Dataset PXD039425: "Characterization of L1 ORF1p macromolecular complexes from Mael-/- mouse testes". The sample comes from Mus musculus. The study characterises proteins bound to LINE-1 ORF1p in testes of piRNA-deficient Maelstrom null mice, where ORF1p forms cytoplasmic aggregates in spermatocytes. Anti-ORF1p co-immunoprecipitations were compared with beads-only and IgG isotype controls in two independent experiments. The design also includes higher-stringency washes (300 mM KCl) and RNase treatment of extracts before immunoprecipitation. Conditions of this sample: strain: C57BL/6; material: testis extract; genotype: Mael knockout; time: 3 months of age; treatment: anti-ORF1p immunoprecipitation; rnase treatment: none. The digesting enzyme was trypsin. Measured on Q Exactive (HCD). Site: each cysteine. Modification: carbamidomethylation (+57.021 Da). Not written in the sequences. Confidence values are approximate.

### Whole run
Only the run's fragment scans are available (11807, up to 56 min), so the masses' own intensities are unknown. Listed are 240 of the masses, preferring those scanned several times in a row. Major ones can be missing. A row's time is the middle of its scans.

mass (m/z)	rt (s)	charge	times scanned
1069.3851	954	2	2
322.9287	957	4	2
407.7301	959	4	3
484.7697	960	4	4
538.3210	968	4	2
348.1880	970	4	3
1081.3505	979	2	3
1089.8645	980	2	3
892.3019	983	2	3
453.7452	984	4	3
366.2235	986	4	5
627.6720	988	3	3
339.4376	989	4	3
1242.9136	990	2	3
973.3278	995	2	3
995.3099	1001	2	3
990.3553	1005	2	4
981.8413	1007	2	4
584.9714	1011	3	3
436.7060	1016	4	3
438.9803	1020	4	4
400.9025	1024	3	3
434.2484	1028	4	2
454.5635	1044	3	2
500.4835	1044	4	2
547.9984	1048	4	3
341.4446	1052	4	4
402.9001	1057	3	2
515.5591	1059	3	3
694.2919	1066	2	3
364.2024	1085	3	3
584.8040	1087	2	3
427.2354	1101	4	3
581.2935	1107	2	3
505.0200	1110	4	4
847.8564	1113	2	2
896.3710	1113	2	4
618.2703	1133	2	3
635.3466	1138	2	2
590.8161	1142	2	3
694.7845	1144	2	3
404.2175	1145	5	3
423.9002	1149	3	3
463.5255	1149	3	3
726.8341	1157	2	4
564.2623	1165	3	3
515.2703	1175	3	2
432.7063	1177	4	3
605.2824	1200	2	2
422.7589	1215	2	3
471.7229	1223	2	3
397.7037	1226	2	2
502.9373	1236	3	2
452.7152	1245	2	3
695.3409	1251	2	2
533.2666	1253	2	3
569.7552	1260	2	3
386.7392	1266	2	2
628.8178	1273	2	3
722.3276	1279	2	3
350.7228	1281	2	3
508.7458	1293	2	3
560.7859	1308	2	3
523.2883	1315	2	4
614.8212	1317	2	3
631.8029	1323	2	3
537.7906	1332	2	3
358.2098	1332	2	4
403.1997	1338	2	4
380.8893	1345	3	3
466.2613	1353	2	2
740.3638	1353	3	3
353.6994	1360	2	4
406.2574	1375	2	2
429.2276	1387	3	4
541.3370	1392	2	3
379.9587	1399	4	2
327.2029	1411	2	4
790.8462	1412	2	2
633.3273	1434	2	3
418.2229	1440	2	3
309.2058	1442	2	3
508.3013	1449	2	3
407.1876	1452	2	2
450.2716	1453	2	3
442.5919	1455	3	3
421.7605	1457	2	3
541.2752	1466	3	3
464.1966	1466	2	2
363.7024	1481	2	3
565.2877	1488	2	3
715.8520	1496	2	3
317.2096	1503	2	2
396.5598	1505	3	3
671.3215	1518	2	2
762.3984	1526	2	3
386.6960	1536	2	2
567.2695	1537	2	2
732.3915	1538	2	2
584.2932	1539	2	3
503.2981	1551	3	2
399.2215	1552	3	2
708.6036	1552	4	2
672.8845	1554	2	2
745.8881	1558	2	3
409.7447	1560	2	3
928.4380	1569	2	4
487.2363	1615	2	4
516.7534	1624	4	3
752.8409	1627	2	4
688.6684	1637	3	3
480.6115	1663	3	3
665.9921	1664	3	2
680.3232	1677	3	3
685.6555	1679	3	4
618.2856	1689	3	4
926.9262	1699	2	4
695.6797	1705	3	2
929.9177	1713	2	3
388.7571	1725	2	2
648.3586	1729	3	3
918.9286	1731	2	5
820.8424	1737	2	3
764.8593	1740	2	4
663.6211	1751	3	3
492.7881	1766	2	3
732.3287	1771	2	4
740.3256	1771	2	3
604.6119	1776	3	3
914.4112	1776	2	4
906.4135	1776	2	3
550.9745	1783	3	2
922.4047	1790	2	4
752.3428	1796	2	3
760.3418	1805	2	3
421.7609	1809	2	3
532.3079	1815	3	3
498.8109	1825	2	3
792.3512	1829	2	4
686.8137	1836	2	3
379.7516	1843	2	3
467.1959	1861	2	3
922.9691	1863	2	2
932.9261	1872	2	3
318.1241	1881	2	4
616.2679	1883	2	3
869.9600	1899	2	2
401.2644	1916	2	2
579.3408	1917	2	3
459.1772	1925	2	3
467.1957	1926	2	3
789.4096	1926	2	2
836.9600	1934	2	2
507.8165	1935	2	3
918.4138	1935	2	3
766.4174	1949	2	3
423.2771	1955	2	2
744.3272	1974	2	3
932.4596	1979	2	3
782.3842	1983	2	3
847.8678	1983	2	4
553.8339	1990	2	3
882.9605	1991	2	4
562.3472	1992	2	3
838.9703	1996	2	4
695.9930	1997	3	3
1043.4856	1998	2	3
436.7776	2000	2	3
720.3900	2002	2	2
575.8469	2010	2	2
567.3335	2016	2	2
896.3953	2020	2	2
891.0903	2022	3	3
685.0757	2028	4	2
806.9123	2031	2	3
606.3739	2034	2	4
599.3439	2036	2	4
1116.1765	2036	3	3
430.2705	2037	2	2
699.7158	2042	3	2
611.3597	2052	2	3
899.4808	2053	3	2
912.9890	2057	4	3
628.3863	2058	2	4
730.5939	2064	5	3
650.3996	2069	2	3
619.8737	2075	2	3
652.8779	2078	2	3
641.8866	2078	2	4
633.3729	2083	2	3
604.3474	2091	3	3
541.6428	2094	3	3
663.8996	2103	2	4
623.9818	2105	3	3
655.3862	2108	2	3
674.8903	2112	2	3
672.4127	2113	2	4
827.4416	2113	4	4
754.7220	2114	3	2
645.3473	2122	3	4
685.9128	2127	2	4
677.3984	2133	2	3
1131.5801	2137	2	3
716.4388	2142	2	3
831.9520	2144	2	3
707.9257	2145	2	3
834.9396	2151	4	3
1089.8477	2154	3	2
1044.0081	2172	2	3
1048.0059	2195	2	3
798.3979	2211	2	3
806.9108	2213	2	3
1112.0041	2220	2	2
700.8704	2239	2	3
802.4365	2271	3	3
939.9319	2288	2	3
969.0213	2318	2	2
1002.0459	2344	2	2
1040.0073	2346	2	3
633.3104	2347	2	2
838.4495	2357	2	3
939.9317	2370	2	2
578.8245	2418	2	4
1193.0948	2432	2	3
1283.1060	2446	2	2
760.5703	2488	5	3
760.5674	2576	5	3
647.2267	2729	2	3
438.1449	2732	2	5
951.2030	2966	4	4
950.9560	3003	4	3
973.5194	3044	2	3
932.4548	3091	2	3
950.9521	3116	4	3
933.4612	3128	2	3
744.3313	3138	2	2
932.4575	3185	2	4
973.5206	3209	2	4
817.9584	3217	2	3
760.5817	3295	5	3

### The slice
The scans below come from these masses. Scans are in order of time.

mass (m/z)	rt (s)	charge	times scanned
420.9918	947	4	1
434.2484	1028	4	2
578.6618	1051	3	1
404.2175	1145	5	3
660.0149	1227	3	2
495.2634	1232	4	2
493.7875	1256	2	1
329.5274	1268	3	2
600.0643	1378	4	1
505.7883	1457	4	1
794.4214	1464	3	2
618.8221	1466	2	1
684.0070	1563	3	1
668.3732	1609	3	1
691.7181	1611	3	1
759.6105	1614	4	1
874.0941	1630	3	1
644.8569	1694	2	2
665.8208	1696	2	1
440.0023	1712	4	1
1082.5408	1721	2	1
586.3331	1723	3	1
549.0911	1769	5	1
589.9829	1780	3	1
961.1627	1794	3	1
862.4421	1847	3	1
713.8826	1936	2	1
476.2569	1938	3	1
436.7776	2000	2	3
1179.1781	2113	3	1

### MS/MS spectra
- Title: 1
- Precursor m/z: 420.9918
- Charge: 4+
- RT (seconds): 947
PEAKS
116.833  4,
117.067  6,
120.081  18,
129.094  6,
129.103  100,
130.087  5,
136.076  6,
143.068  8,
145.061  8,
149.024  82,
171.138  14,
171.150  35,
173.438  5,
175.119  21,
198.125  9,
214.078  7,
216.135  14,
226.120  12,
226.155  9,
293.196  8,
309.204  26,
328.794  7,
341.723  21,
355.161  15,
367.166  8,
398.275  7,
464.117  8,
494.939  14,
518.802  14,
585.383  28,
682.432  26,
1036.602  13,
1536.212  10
Interpretation: VVGSSSKPQEPPKGKR (0.90)
Fragment ions:
a2 171.150
y1 175.119
y5 2+ 293.196
y6 2+ 341.723
int PQE 355.161
y14 3+ 494.939
y9 2+ 518.802
y5 585.383
y6 682.432
y9 1036.602

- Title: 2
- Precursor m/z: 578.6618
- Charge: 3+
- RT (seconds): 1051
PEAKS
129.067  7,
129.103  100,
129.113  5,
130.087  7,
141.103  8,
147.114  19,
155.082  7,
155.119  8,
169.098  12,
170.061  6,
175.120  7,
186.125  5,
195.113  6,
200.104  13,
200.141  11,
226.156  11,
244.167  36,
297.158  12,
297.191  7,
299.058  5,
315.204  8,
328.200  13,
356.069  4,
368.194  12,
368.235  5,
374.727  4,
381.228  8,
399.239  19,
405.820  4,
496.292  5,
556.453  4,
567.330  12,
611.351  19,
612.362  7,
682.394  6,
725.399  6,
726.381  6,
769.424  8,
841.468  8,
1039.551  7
Interpretation: AGAKAPAKAQASAPAQAPK (0.99)
Fragment ions:
b2 129.067
y1-H2O 129.103
y1-NH3 130.087
int AP-CO 141.103
y1 147.114
int AP 169.098
b3 200.104
int AK 200.141
y2-H2O 226.156
y2 244.167
int PAQ 297.158
y3-H2O 297.191
y3 315.204
b4 328.200
int APAQ 368.194
b9-H2O 2+ 374.727
b5-H2O 381.228
b5 399.239
b6 496.292
b7 567.330
y6 611.351
y7 682.394
y8 769.424
y11 1039.551

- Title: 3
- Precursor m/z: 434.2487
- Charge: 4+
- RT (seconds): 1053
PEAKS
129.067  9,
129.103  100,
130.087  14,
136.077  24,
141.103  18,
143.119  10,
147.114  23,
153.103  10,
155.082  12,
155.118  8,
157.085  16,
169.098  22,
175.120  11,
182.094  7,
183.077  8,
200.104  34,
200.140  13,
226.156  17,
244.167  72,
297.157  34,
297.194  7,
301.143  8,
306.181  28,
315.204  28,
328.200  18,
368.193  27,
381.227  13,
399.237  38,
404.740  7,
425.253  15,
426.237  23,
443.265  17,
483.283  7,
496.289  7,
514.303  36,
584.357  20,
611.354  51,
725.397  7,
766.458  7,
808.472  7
Same neutral mass as scan 2, at another charge and at about the same time. Shared peaks include scan 2's b3, b4, b5, b6, y1, y2, y3 and y6.
Interpretation: AGAKAPAKAQASAPAQAPK (0.99)
Fragment ions:
b2 129.067
y1-H2O 129.103
y1-NH3 130.087
int AP-CO 141.103
y1 147.114
int AP 169.098
b3-H2O 182.094
b3 200.104
int AK 200.140
y2-H2O 226.156
y2 244.167
int PAQ 297.157
y3-H2O 297.194
y6 2+ 306.181
y3 315.204
b4 328.200
int APAQ 368.193
b5-H2O 381.227
b5 399.237
y4-H2O 425.253
y4-NH3 426.237
y4 443.265
b11 2+ 483.283
b6 496.289
y5 514.303
y6 611.354
b9 766.458

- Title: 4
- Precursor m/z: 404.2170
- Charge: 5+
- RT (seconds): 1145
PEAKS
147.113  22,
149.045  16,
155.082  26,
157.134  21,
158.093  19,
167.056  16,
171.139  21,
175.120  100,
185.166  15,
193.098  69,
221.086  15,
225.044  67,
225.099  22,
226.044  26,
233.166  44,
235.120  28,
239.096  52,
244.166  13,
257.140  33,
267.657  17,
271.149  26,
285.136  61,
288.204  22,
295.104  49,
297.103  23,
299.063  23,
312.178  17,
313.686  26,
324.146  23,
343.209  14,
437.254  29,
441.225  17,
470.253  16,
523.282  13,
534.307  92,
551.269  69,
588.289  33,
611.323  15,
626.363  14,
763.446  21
Interpretation: HFGKAPGTPHSHTKPYVR (0.90)
Fragment ions:
y1-NH3 158.093
y1 175.120
a2 257.140
y4 2+ 267.657
b5 2+ 271.149
b2 285.136
b3-H2O 324.146
y3 437.254
b4 470.253
b5-H2O 523.282
y4 534.307
y6 763.446

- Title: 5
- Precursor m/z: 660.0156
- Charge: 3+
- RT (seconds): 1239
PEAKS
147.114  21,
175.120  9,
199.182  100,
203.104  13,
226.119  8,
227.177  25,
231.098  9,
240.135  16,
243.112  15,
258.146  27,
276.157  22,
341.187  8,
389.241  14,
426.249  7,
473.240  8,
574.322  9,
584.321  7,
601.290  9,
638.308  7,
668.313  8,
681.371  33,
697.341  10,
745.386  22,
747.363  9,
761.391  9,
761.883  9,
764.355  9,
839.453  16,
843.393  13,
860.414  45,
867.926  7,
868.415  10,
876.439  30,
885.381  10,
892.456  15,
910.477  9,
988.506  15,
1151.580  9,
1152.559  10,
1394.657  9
Interpretation: IITEKNQYKN(deam)GNNALEK (0.98)
Fragment ions:
y1 147.114
a2 199.182
int TE-CO 203.104
b2 227.177
int TE 231.098
int NQ 243.112
y2-H2O 258.146
y2 276.157
y3 389.241
int TEKN 473.240
y5 574.322
y12 2+ 697.341
y7 745.386
y13 2+ 761.391
y8-NH3 843.393
y8 860.414
y15-NH3 2+ 867.926
y15 2+ 876.439
y9 988.506
y10 1151.580

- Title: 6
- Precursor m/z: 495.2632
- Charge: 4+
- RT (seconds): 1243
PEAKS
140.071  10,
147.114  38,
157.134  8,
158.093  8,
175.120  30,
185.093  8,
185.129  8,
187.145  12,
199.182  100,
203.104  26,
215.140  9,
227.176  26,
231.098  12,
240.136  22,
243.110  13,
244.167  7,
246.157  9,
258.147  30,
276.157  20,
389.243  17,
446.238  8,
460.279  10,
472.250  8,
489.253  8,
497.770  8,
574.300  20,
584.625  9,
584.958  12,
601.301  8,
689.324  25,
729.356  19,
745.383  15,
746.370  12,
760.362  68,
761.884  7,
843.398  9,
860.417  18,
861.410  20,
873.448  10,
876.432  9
Interpretation: IITEKNQYKN(deam)GNNALEK (0.40) or IITEKNQYKNGNN(deam)ALEK (0.25) or IITEKNQYKNGN(deam)NALEK (0.20)
Same sequence; the site is what is uncertain.
Fragment ions (best match):
y1 147.114
int AL-CO 157.134
int AL 185.129
int IT-CO 187.145
a2 199.182
int TE-CO 203.104
int IT 215.140
b2 227.176
int TE 231.098
int NQ 243.110
y2-H2O 258.147
y2 276.157
y3 389.243
y4 460.279
y15 3+ 584.625
y15 3+ M+1 584.958
y7 745.383
y8-NH3 843.398
y8 860.417
y15 2+ 876.432

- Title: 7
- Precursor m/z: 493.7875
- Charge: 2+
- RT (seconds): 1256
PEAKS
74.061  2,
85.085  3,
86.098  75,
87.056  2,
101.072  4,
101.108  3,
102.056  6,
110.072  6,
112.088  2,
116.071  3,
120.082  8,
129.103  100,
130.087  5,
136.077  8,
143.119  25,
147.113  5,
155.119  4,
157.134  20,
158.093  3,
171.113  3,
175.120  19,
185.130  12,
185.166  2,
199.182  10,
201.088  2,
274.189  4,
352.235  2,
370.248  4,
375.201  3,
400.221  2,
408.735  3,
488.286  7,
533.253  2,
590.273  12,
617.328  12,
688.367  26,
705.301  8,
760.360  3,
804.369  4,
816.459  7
Interpretation: GLKAELAER (0.99)
Fragment ions:
Imm-L/I 86.098
Imm-K 101.108
Imm-E 102.056
Imm-R-NH3 112.088
a2 143.119
y1-NH3 158.093
b2 171.113
y1 175.120
int AE 201.088
b4-H2O 352.235
b4 370.248
y3 375.201
y7-NH3 2+ 400.221
y7 2+ 408.735
y4 488.286
y5 617.328
y6 688.367
y7 816.459
Another precursor seems to contribute: ALVDGPCTR, charge 2, m/z 494.75; its peaks: b2 185.130, y4 533.253, y5 590.273, y6 705.301, y7 804.369

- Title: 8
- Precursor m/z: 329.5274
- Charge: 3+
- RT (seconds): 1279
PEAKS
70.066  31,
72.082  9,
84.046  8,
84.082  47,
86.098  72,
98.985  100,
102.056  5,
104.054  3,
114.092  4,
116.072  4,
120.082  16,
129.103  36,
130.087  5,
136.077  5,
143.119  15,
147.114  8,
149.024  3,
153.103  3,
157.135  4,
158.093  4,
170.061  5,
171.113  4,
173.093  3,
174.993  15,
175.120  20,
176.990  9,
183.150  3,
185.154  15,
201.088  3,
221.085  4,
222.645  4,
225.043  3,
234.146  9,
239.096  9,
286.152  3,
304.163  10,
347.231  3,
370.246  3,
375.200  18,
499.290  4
The same neutral mass as scan 7, in a different charge state and at about the same time. Recurring here: that scan's b2, b4, y1 and y3.
Interpretation: GLKAELAER (0.99)
Fragment ions:
Imm-E-H2O 84.046
Imm-K-NH3 84.082
Imm-L/I 86.098
Imm-E 102.056
a2 143.119
b2-H2O 153.103
y1-NH3 158.093
b2 171.113
y1 175.120
y2-H2O 286.152
y2 304.163
b4 370.246
y3 375.200
b5 499.290

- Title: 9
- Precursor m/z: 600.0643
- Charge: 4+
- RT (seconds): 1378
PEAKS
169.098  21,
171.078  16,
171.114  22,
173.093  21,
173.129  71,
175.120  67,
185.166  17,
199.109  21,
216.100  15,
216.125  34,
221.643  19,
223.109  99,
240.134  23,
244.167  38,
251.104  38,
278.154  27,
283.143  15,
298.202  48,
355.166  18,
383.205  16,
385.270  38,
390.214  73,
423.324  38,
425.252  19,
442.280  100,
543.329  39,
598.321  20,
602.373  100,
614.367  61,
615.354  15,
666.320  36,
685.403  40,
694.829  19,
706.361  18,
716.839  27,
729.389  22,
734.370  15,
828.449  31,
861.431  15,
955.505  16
Interpretation: VANTSTQTM(ox)GPRPAAAAAAATPAVR (0.90)
Fragment ions:
b2 171.114
y1 175.120
y4 2+ 221.643
int PAA 240.134
y4-NH3 425.252
y4 442.280
y5 543.329
y6 614.367
y7 685.403

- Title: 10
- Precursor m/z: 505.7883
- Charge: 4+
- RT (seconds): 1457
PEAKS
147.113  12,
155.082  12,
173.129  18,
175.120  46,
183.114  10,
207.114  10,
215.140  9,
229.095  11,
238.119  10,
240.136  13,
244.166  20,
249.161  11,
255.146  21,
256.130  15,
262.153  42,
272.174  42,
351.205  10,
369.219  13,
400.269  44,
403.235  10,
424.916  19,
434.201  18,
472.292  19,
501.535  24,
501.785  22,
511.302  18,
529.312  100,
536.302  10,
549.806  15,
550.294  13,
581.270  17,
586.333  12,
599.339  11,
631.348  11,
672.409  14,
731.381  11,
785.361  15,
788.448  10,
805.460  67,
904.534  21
Interpretation: QSFKKEPGTLVYIEKPR (0.99)
Fragment ions:
int PG 155.082
y1 175.120
int TL 215.140
int PGT-H2O 238.119
y2-NH3 255.146
int PGT 256.130
y2 272.174
y3 400.269
y6 2+ 403.235
y11 3+ 424.916
parent-NH3 4+ 501.535
parent-NH3 4+ M+1 501.785
y4-H2O 511.302
y4 529.312
b10-H2O 2+ 549.806
b10-NH3 2+ 550.294
b11-H2O 2+ 599.339
int PGTLVY 631.348
b6-NH3 731.381
y6 805.460
y7 904.534

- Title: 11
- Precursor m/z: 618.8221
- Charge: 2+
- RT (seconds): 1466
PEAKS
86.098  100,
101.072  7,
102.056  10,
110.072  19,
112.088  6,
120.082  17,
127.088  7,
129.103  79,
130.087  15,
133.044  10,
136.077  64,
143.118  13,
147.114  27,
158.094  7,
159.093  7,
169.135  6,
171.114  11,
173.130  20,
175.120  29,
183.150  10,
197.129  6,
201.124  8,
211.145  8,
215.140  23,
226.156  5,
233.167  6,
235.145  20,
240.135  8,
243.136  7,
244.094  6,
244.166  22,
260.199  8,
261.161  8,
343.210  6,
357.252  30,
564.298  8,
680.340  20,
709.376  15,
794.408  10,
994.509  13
Interpretation: IEDGISSTLSSK (0.90)
Fragment ions:
Imm-L/I 86.098
Imm-E 102.056
y1-H2O 129.103
y1-NH3 130.087
y1 147.114
a2 215.140
b2 243.136
y7 709.376
y10 994.509

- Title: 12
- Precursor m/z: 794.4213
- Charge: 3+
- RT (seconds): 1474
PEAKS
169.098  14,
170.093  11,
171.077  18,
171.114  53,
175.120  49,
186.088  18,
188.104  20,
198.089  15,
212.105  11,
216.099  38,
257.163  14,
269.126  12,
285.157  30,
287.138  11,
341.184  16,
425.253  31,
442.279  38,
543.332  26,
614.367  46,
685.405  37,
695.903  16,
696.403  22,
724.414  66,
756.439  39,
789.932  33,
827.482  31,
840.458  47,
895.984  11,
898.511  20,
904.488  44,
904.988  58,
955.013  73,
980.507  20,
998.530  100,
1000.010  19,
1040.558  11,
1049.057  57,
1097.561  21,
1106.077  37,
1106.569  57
Compared with scan 9, the neutral mass is about 15.99 Da lighter. The peaks in common include scan 9's b2, y1, y4, y5, y6 and y7.
Interpretation: VANTSTQTMGPRPAAAAAAATPAVR (0.99)
Fragment ions:
int PA 169.098
b2 171.114
y1 175.120
int AN 186.088
int NT-CO 188.104
int NT-H2O 198.089
int NT 216.099
a3 257.163
int ANT-H2O 269.126
b3 285.157
int ANT 287.138
int AATP 341.184
y4-NH3 425.253
y4 442.279
y5 543.332
y6 614.367
y7 685.405
y15 2+ 695.903
y15 2+ M+1 696.403
y16 2+ 724.414
y8 756.439
y17 2+ 789.932
y9 827.482
y18 2+ 840.458
y19-NH3 2+ 895.984
y10 898.511
y19 2+ 904.488
y19 2+ M+1 904.988
y20 2+ 955.013
y21 2+ 998.530
y22 2+ 1049.057
y23-NH3 2+ 1097.561
y23 2+ 1106.077
y23 2+ M+1 1106.569

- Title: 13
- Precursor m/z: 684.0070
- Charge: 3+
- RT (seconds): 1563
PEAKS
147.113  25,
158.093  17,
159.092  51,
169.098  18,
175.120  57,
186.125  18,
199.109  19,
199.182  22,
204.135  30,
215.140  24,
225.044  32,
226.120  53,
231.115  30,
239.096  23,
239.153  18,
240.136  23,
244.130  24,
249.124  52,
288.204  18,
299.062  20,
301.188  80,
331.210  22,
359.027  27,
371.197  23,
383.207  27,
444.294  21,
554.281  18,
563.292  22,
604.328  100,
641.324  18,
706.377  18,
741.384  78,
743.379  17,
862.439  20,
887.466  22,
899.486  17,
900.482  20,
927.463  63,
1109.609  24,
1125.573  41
Interpretation: EFDKKYNPTWHCIVGR (0.90)
Fragment ions:
y1-NH3 158.093
Imm-W 159.092
y1 175.120
int PT 199.109
int DK 244.130
a2 249.124
y3 331.210
y6 2+ 371.197
y4 444.294
y9-H2O 2+ 554.281
y9 2+ 563.292
y5 604.328
y6 741.384
y7 927.463
y9 1125.573

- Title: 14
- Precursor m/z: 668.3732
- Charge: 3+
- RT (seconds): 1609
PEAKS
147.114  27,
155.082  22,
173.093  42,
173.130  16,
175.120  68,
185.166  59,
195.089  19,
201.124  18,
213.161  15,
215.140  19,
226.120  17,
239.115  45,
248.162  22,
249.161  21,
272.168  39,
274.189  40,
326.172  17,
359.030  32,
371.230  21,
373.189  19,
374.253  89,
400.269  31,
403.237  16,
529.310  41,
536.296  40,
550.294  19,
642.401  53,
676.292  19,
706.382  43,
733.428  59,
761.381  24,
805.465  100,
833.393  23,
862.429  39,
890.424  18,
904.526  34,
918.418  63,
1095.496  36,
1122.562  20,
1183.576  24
Compared with scan 10, the neutral mass is about 17.03 Da lighter. Shared peaks include scan 10's y1, y2, y3, y4, y6, y6 2+ and y7.
Interpretation: (pyro)-QSFKKEPGTLVYIEKPR (0.90)
Fragment ions:
y1 175.120
y2 272.168
int IEK 371.230
y3 400.269
y6 2+ 403.237
y4 529.310
b10 2+ 550.294
y5 642.401
y6 805.465
y7 904.526

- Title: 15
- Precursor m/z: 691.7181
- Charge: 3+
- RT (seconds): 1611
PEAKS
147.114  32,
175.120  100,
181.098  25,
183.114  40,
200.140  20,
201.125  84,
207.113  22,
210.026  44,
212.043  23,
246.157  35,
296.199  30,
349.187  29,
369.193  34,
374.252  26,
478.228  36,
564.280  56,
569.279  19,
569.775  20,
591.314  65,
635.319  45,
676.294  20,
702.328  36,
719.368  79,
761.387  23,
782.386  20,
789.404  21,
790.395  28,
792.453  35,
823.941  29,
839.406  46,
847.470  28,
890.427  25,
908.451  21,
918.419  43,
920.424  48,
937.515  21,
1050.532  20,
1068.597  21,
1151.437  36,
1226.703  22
Interpretation: LSLILRNEEASKQLESSR (0.99)
Fragment ions:
y1 175.120
b2-H2O 183.114
b2 201.125
b3-H2O 296.199
y3 349.187
y4 478.228
y5 591.314
y6 719.368
y7 847.470

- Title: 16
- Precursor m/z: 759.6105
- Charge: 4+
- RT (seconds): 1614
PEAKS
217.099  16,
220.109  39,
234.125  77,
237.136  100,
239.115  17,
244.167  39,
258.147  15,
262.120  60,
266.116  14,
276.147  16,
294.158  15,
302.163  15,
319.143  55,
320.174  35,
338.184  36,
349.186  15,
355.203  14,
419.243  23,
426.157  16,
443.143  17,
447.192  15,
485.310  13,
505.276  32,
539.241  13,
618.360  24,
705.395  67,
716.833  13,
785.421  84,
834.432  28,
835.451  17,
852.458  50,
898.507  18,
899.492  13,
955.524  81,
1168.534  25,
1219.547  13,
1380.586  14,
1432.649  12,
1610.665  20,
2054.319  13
Interpretation: VHTVPLDARDGNEAEPDDDHFSIGVSSR (0.90)
Fragment ions:
b2 237.136
int SIG 258.147
b3-H2O 320.174
b3 338.184
y3 349.186
b4-H2O 419.243
int PDDD 443.143
y5 505.276
y6 618.360
y7 705.395
y8 852.458

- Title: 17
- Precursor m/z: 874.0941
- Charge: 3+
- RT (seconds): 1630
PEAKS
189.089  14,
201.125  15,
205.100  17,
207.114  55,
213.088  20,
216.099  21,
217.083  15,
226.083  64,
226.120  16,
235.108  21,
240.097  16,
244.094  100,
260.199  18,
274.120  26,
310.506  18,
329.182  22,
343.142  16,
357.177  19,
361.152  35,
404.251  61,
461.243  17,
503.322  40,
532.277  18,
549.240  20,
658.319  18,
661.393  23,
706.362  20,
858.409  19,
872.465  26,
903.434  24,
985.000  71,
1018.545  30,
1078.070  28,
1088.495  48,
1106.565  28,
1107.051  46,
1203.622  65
Interpretation: SSSFGSVSTSSTSSKGQLEDSAVGSLK (0.90)
Fragment ions:
int ST 189.089
int SL 201.125
int FG 205.100
int SF-CO 207.114
int SF 235.108
b3-H2O 244.094
y2 260.199
y4 404.251
y5 503.322
y7 661.393
b18 2+ 858.409
y20 2+ 985.000
y10 1018.545
y23 2+ 1106.565
y12 1203.622

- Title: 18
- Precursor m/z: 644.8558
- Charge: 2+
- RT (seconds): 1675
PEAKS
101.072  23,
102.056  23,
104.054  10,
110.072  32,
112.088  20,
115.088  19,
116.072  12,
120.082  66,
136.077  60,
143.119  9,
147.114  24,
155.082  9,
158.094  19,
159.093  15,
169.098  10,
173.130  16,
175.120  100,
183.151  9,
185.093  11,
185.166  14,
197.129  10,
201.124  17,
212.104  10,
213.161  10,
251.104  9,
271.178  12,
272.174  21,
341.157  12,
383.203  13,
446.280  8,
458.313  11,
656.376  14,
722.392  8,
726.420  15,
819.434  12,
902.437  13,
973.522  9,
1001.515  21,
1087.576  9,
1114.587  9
Interpretation: TGLRETGQTGLR (0.90)
Fragment ions:
Imm-Q 101.072
Imm-E 102.056
Imm-R-NH3 112.088
y1-NH3 158.094
y1 175.120
y2-NH3 271.178
y4 446.280
b10 1001.515
b11 1114.587

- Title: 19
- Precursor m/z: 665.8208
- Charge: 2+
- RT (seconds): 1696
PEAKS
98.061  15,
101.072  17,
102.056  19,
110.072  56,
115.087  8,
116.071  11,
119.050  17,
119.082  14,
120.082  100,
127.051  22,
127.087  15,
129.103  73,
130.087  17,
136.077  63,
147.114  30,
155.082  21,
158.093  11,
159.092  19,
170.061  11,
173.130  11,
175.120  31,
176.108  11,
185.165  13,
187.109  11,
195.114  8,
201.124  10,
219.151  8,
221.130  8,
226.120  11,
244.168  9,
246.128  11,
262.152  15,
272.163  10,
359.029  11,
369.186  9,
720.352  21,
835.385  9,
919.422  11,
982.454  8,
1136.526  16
Interpretation: PPGPFDSLEESR (0.99)
Fragment ions:
Imm-E 102.056
Imm-F 120.082
y1-NH3 158.093
y1 175.120
b2 195.114
y2 262.152
y6 720.352
y7 835.385
y8 982.454
y10 1136.526

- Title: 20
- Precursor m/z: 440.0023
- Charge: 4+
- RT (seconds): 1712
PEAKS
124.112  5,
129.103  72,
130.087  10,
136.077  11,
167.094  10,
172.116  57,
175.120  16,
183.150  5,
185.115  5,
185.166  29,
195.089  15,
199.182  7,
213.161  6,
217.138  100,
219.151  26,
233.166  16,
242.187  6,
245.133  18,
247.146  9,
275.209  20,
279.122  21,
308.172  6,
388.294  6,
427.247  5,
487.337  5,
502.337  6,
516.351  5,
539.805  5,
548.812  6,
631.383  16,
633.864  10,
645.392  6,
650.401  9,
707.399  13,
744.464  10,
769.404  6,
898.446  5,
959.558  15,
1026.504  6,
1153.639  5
Interpretation: MLVFLGHTNVEQIKK (0.99)
Fragment ions:
y1-H2O 129.103
y1-NH3 130.087
a2 217.138
b2 245.133
y2 275.209
int LGH 308.172
y3 388.294
y4 516.351
y9-H2O 2+ 539.805
y9 2+ 548.812
y11 2+ 633.864
y5 645.392
y12 2+ 707.399
y6 744.464
y8 959.558
y10 1153.639

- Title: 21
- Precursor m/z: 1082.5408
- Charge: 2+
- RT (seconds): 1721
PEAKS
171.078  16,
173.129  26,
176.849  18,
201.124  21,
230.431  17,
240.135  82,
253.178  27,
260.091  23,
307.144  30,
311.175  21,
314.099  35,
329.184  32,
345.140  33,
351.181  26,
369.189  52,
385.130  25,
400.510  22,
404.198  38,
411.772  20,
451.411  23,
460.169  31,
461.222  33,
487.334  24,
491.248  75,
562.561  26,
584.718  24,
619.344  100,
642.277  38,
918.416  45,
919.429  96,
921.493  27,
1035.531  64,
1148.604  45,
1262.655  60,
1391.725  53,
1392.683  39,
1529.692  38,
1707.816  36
Interpretation: ISGAEDSIENIDTTVKENTK (0.90)
Fragment ions:
a2 173.129
b2 201.124
b3-H2O 240.135
b4-H2O 311.175
b4 329.184
int ENT 345.140
y4 491.248
y5 619.344
b7-H2O 642.277
y9 1035.531
y10 1148.604
y11 1262.655
y12 1391.725

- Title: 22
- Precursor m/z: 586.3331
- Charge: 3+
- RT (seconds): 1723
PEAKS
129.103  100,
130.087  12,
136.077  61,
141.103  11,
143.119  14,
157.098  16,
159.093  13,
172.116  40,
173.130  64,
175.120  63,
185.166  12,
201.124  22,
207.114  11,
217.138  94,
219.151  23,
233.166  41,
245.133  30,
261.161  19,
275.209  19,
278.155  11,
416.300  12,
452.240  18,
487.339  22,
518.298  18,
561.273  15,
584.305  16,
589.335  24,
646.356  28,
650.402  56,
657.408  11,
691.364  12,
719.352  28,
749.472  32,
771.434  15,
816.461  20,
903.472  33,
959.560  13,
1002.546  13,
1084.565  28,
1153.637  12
The same neutral mass as scan 20, in a different charge state and at about the same time. The peaks in common include that scan's b2, y2, y8 and y10.
Interpretation: MLVFLGHTNVEQIKK (0.90)
Fragment ions:
y1-H2O 129.103
y1-NH3 130.087
a2 217.138
b2 245.133
y2 275.209
y8 959.560
y10 1153.637

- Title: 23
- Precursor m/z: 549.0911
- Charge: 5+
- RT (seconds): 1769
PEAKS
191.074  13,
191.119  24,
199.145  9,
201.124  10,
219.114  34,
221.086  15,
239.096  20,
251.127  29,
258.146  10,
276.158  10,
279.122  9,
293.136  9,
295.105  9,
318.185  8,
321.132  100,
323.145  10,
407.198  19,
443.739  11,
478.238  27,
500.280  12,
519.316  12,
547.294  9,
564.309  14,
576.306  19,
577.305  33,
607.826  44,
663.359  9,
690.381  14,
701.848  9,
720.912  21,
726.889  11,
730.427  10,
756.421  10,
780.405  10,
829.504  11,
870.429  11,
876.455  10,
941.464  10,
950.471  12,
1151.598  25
Interpretation: FAANPNQNKNMALLSQLYHSPARR (0.90)
Fragment ions:
a2 191.119
b2 219.114
y7 2+ 443.739
y8 2+ 500.280
y9 2+ 564.309
y10 2+ 607.826
y12 2+ 720.912

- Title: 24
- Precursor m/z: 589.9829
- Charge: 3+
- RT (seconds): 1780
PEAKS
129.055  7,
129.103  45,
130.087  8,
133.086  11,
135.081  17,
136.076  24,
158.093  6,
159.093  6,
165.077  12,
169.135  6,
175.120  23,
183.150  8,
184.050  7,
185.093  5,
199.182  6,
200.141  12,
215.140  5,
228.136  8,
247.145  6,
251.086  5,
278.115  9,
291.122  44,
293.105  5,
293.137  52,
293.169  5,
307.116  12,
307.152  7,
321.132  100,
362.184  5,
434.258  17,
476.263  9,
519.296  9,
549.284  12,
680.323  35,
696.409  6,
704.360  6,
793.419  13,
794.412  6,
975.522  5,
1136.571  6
Interpretation: KYNILGTNAIMDKMR (0.99)
Fragment ions:
Imm-Y 136.076
y1-NH3 158.093
y1 175.120
y3 434.258
b4 519.296
y4 549.284
y5 680.323
y6 793.419
b9 975.522
y10 1136.571

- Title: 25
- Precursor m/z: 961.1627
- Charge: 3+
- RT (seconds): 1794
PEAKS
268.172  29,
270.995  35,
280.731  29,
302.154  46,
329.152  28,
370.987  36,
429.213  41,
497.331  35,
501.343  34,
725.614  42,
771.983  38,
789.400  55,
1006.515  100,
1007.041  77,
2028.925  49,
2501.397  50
Interpretation: QEAPPSFLPPEASQLKTDRPQFQNR (0.60)
Fragment ions:
b3 329.152
int PPSF 429.213
y6 789.400
y17 2+ 1006.515

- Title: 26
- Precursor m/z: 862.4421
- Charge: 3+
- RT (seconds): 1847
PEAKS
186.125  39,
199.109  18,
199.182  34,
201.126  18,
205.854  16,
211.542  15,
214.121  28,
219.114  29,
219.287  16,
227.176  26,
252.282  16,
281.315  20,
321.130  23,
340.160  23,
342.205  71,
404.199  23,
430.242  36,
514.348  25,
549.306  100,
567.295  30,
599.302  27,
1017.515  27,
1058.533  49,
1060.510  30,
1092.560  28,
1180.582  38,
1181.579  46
Interpretation: FAANPNQNKNMALLSQLYHSPAR (0.60)
Fragment ions:
b2 219.114
b4 404.199
y4 430.242
y5 567.295
y9 1058.533

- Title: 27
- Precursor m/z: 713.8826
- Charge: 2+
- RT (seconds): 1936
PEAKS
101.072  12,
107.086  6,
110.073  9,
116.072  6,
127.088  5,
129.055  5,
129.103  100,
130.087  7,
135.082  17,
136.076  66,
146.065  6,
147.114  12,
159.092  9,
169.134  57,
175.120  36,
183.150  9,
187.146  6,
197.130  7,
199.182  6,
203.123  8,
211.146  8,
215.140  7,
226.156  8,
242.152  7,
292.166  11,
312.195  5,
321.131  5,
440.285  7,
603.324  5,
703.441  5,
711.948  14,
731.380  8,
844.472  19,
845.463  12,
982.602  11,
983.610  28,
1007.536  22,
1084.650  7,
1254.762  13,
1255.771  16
Interpretation: GAYKYIQELWR (0.99)
Fragment ions:
a2 101.072
Imm-Y 136.076
Imm-W 159.092
y1 175.120
y4 603.324
y5 731.380
y6 844.472
y7 1007.536

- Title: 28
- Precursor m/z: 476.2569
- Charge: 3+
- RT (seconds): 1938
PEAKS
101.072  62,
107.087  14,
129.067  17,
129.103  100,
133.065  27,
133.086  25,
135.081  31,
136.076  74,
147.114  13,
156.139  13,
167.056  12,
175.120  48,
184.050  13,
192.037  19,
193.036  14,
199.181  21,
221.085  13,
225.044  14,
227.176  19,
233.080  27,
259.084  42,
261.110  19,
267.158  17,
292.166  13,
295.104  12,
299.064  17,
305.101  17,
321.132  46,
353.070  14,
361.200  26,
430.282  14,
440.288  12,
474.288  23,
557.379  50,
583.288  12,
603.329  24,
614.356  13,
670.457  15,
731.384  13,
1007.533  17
The same neutral mass as scan 27, in a different charge state and at about the same time. Shared peaks include that scan's y1, y4, y5 and y7.
Interpretation: GAYKYIQELWR (0.99)
Fragment ions:
a2 101.072
b2 129.067
Imm-Y 136.076
y1 175.120
y2 361.200
y3 474.288
b5 583.288
y4 603.329
y5 731.384
y7 1007.533

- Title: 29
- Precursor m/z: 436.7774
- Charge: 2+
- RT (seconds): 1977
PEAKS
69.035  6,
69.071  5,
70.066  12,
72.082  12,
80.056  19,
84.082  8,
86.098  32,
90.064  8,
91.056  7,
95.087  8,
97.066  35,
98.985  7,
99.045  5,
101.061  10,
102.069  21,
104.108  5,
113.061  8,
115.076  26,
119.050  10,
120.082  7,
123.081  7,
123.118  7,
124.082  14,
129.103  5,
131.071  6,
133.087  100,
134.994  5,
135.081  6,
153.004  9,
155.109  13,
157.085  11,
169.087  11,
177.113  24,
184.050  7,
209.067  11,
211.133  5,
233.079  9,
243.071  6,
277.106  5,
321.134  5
Interpretation: KNRVSIR (0.40)
Fragment ions:
Imm-V 72.082
Imm-K-NH3 84.082
Imm-L/I 86.098

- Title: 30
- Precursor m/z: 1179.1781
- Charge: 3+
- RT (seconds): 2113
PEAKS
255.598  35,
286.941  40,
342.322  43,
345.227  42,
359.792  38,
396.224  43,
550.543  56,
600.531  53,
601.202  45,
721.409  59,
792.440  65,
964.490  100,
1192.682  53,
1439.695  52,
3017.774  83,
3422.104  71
Interpretation: DTSPFSQNMFCSGDPAVQQDACQGDSGGVFAVR (0.60)
Fragment ions:
y3 345.227
int PAVQ 396.224
y8 792.440
y10 964.490

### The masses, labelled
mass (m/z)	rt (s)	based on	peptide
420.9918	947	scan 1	VVGSSSKPQEPPKGKR
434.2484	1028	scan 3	AGAKAPAKAQASAPAQAPK
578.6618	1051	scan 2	AGAKAPAKAQASAPAQAPK
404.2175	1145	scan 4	HFGKAPGTPHSHTKPYVR
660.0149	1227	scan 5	IITEKNQYKN(deam)GNNALEK
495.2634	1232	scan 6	IITEKNQYKN(deam)GNNALEK (site uncertain)
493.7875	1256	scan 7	GLKAELAER
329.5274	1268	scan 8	GLKAELAER
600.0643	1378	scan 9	VANTSTQTM(ox)GPRPAAAAAAATPAVR
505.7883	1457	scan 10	QSFKKEPGTLVYIEKPR
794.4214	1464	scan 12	VANTSTQTMGPRPAAAAAAATPAVR
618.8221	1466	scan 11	IEDGISSTLSSK
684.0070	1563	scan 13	EFDKKYNPTWHCIVGR
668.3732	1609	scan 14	(pyro)-QSFKKEPGTLVYIEKPR
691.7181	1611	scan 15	LSLILRNEEASKQLESSR
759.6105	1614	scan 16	VHTVPLDARDGNEAEPDDDHFSIGVSSR
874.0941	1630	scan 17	SSSFGSVSTSSTSSKGQLEDSAVGSLK
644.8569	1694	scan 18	TGLRETGQTGLR
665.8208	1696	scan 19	PPGPFDSLEESR
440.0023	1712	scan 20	MLVFLGHTNVEQIKK
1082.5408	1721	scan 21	ISGAEDSIENIDTTVKENTK
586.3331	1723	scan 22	MLVFLGHTNVEQIKK
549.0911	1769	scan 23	FAANPNQNKNMALLSQLYHSPARR
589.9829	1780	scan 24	KYNILGTNAIMDKMR
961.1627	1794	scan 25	QEAPPSFLPPEASQLKTDRPQFQNR (uncertain)
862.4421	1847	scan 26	FAANPNQNKNMALLSQLYHSPAR (uncertain)
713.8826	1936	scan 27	GAYKYIQELWR
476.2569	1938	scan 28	GAYKYIQELWR
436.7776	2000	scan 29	KNRVSIR (only a guess)
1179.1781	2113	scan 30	DTSPFSQNMFCSGDPAVQQDACQGDSGGVFAVR (uncertain)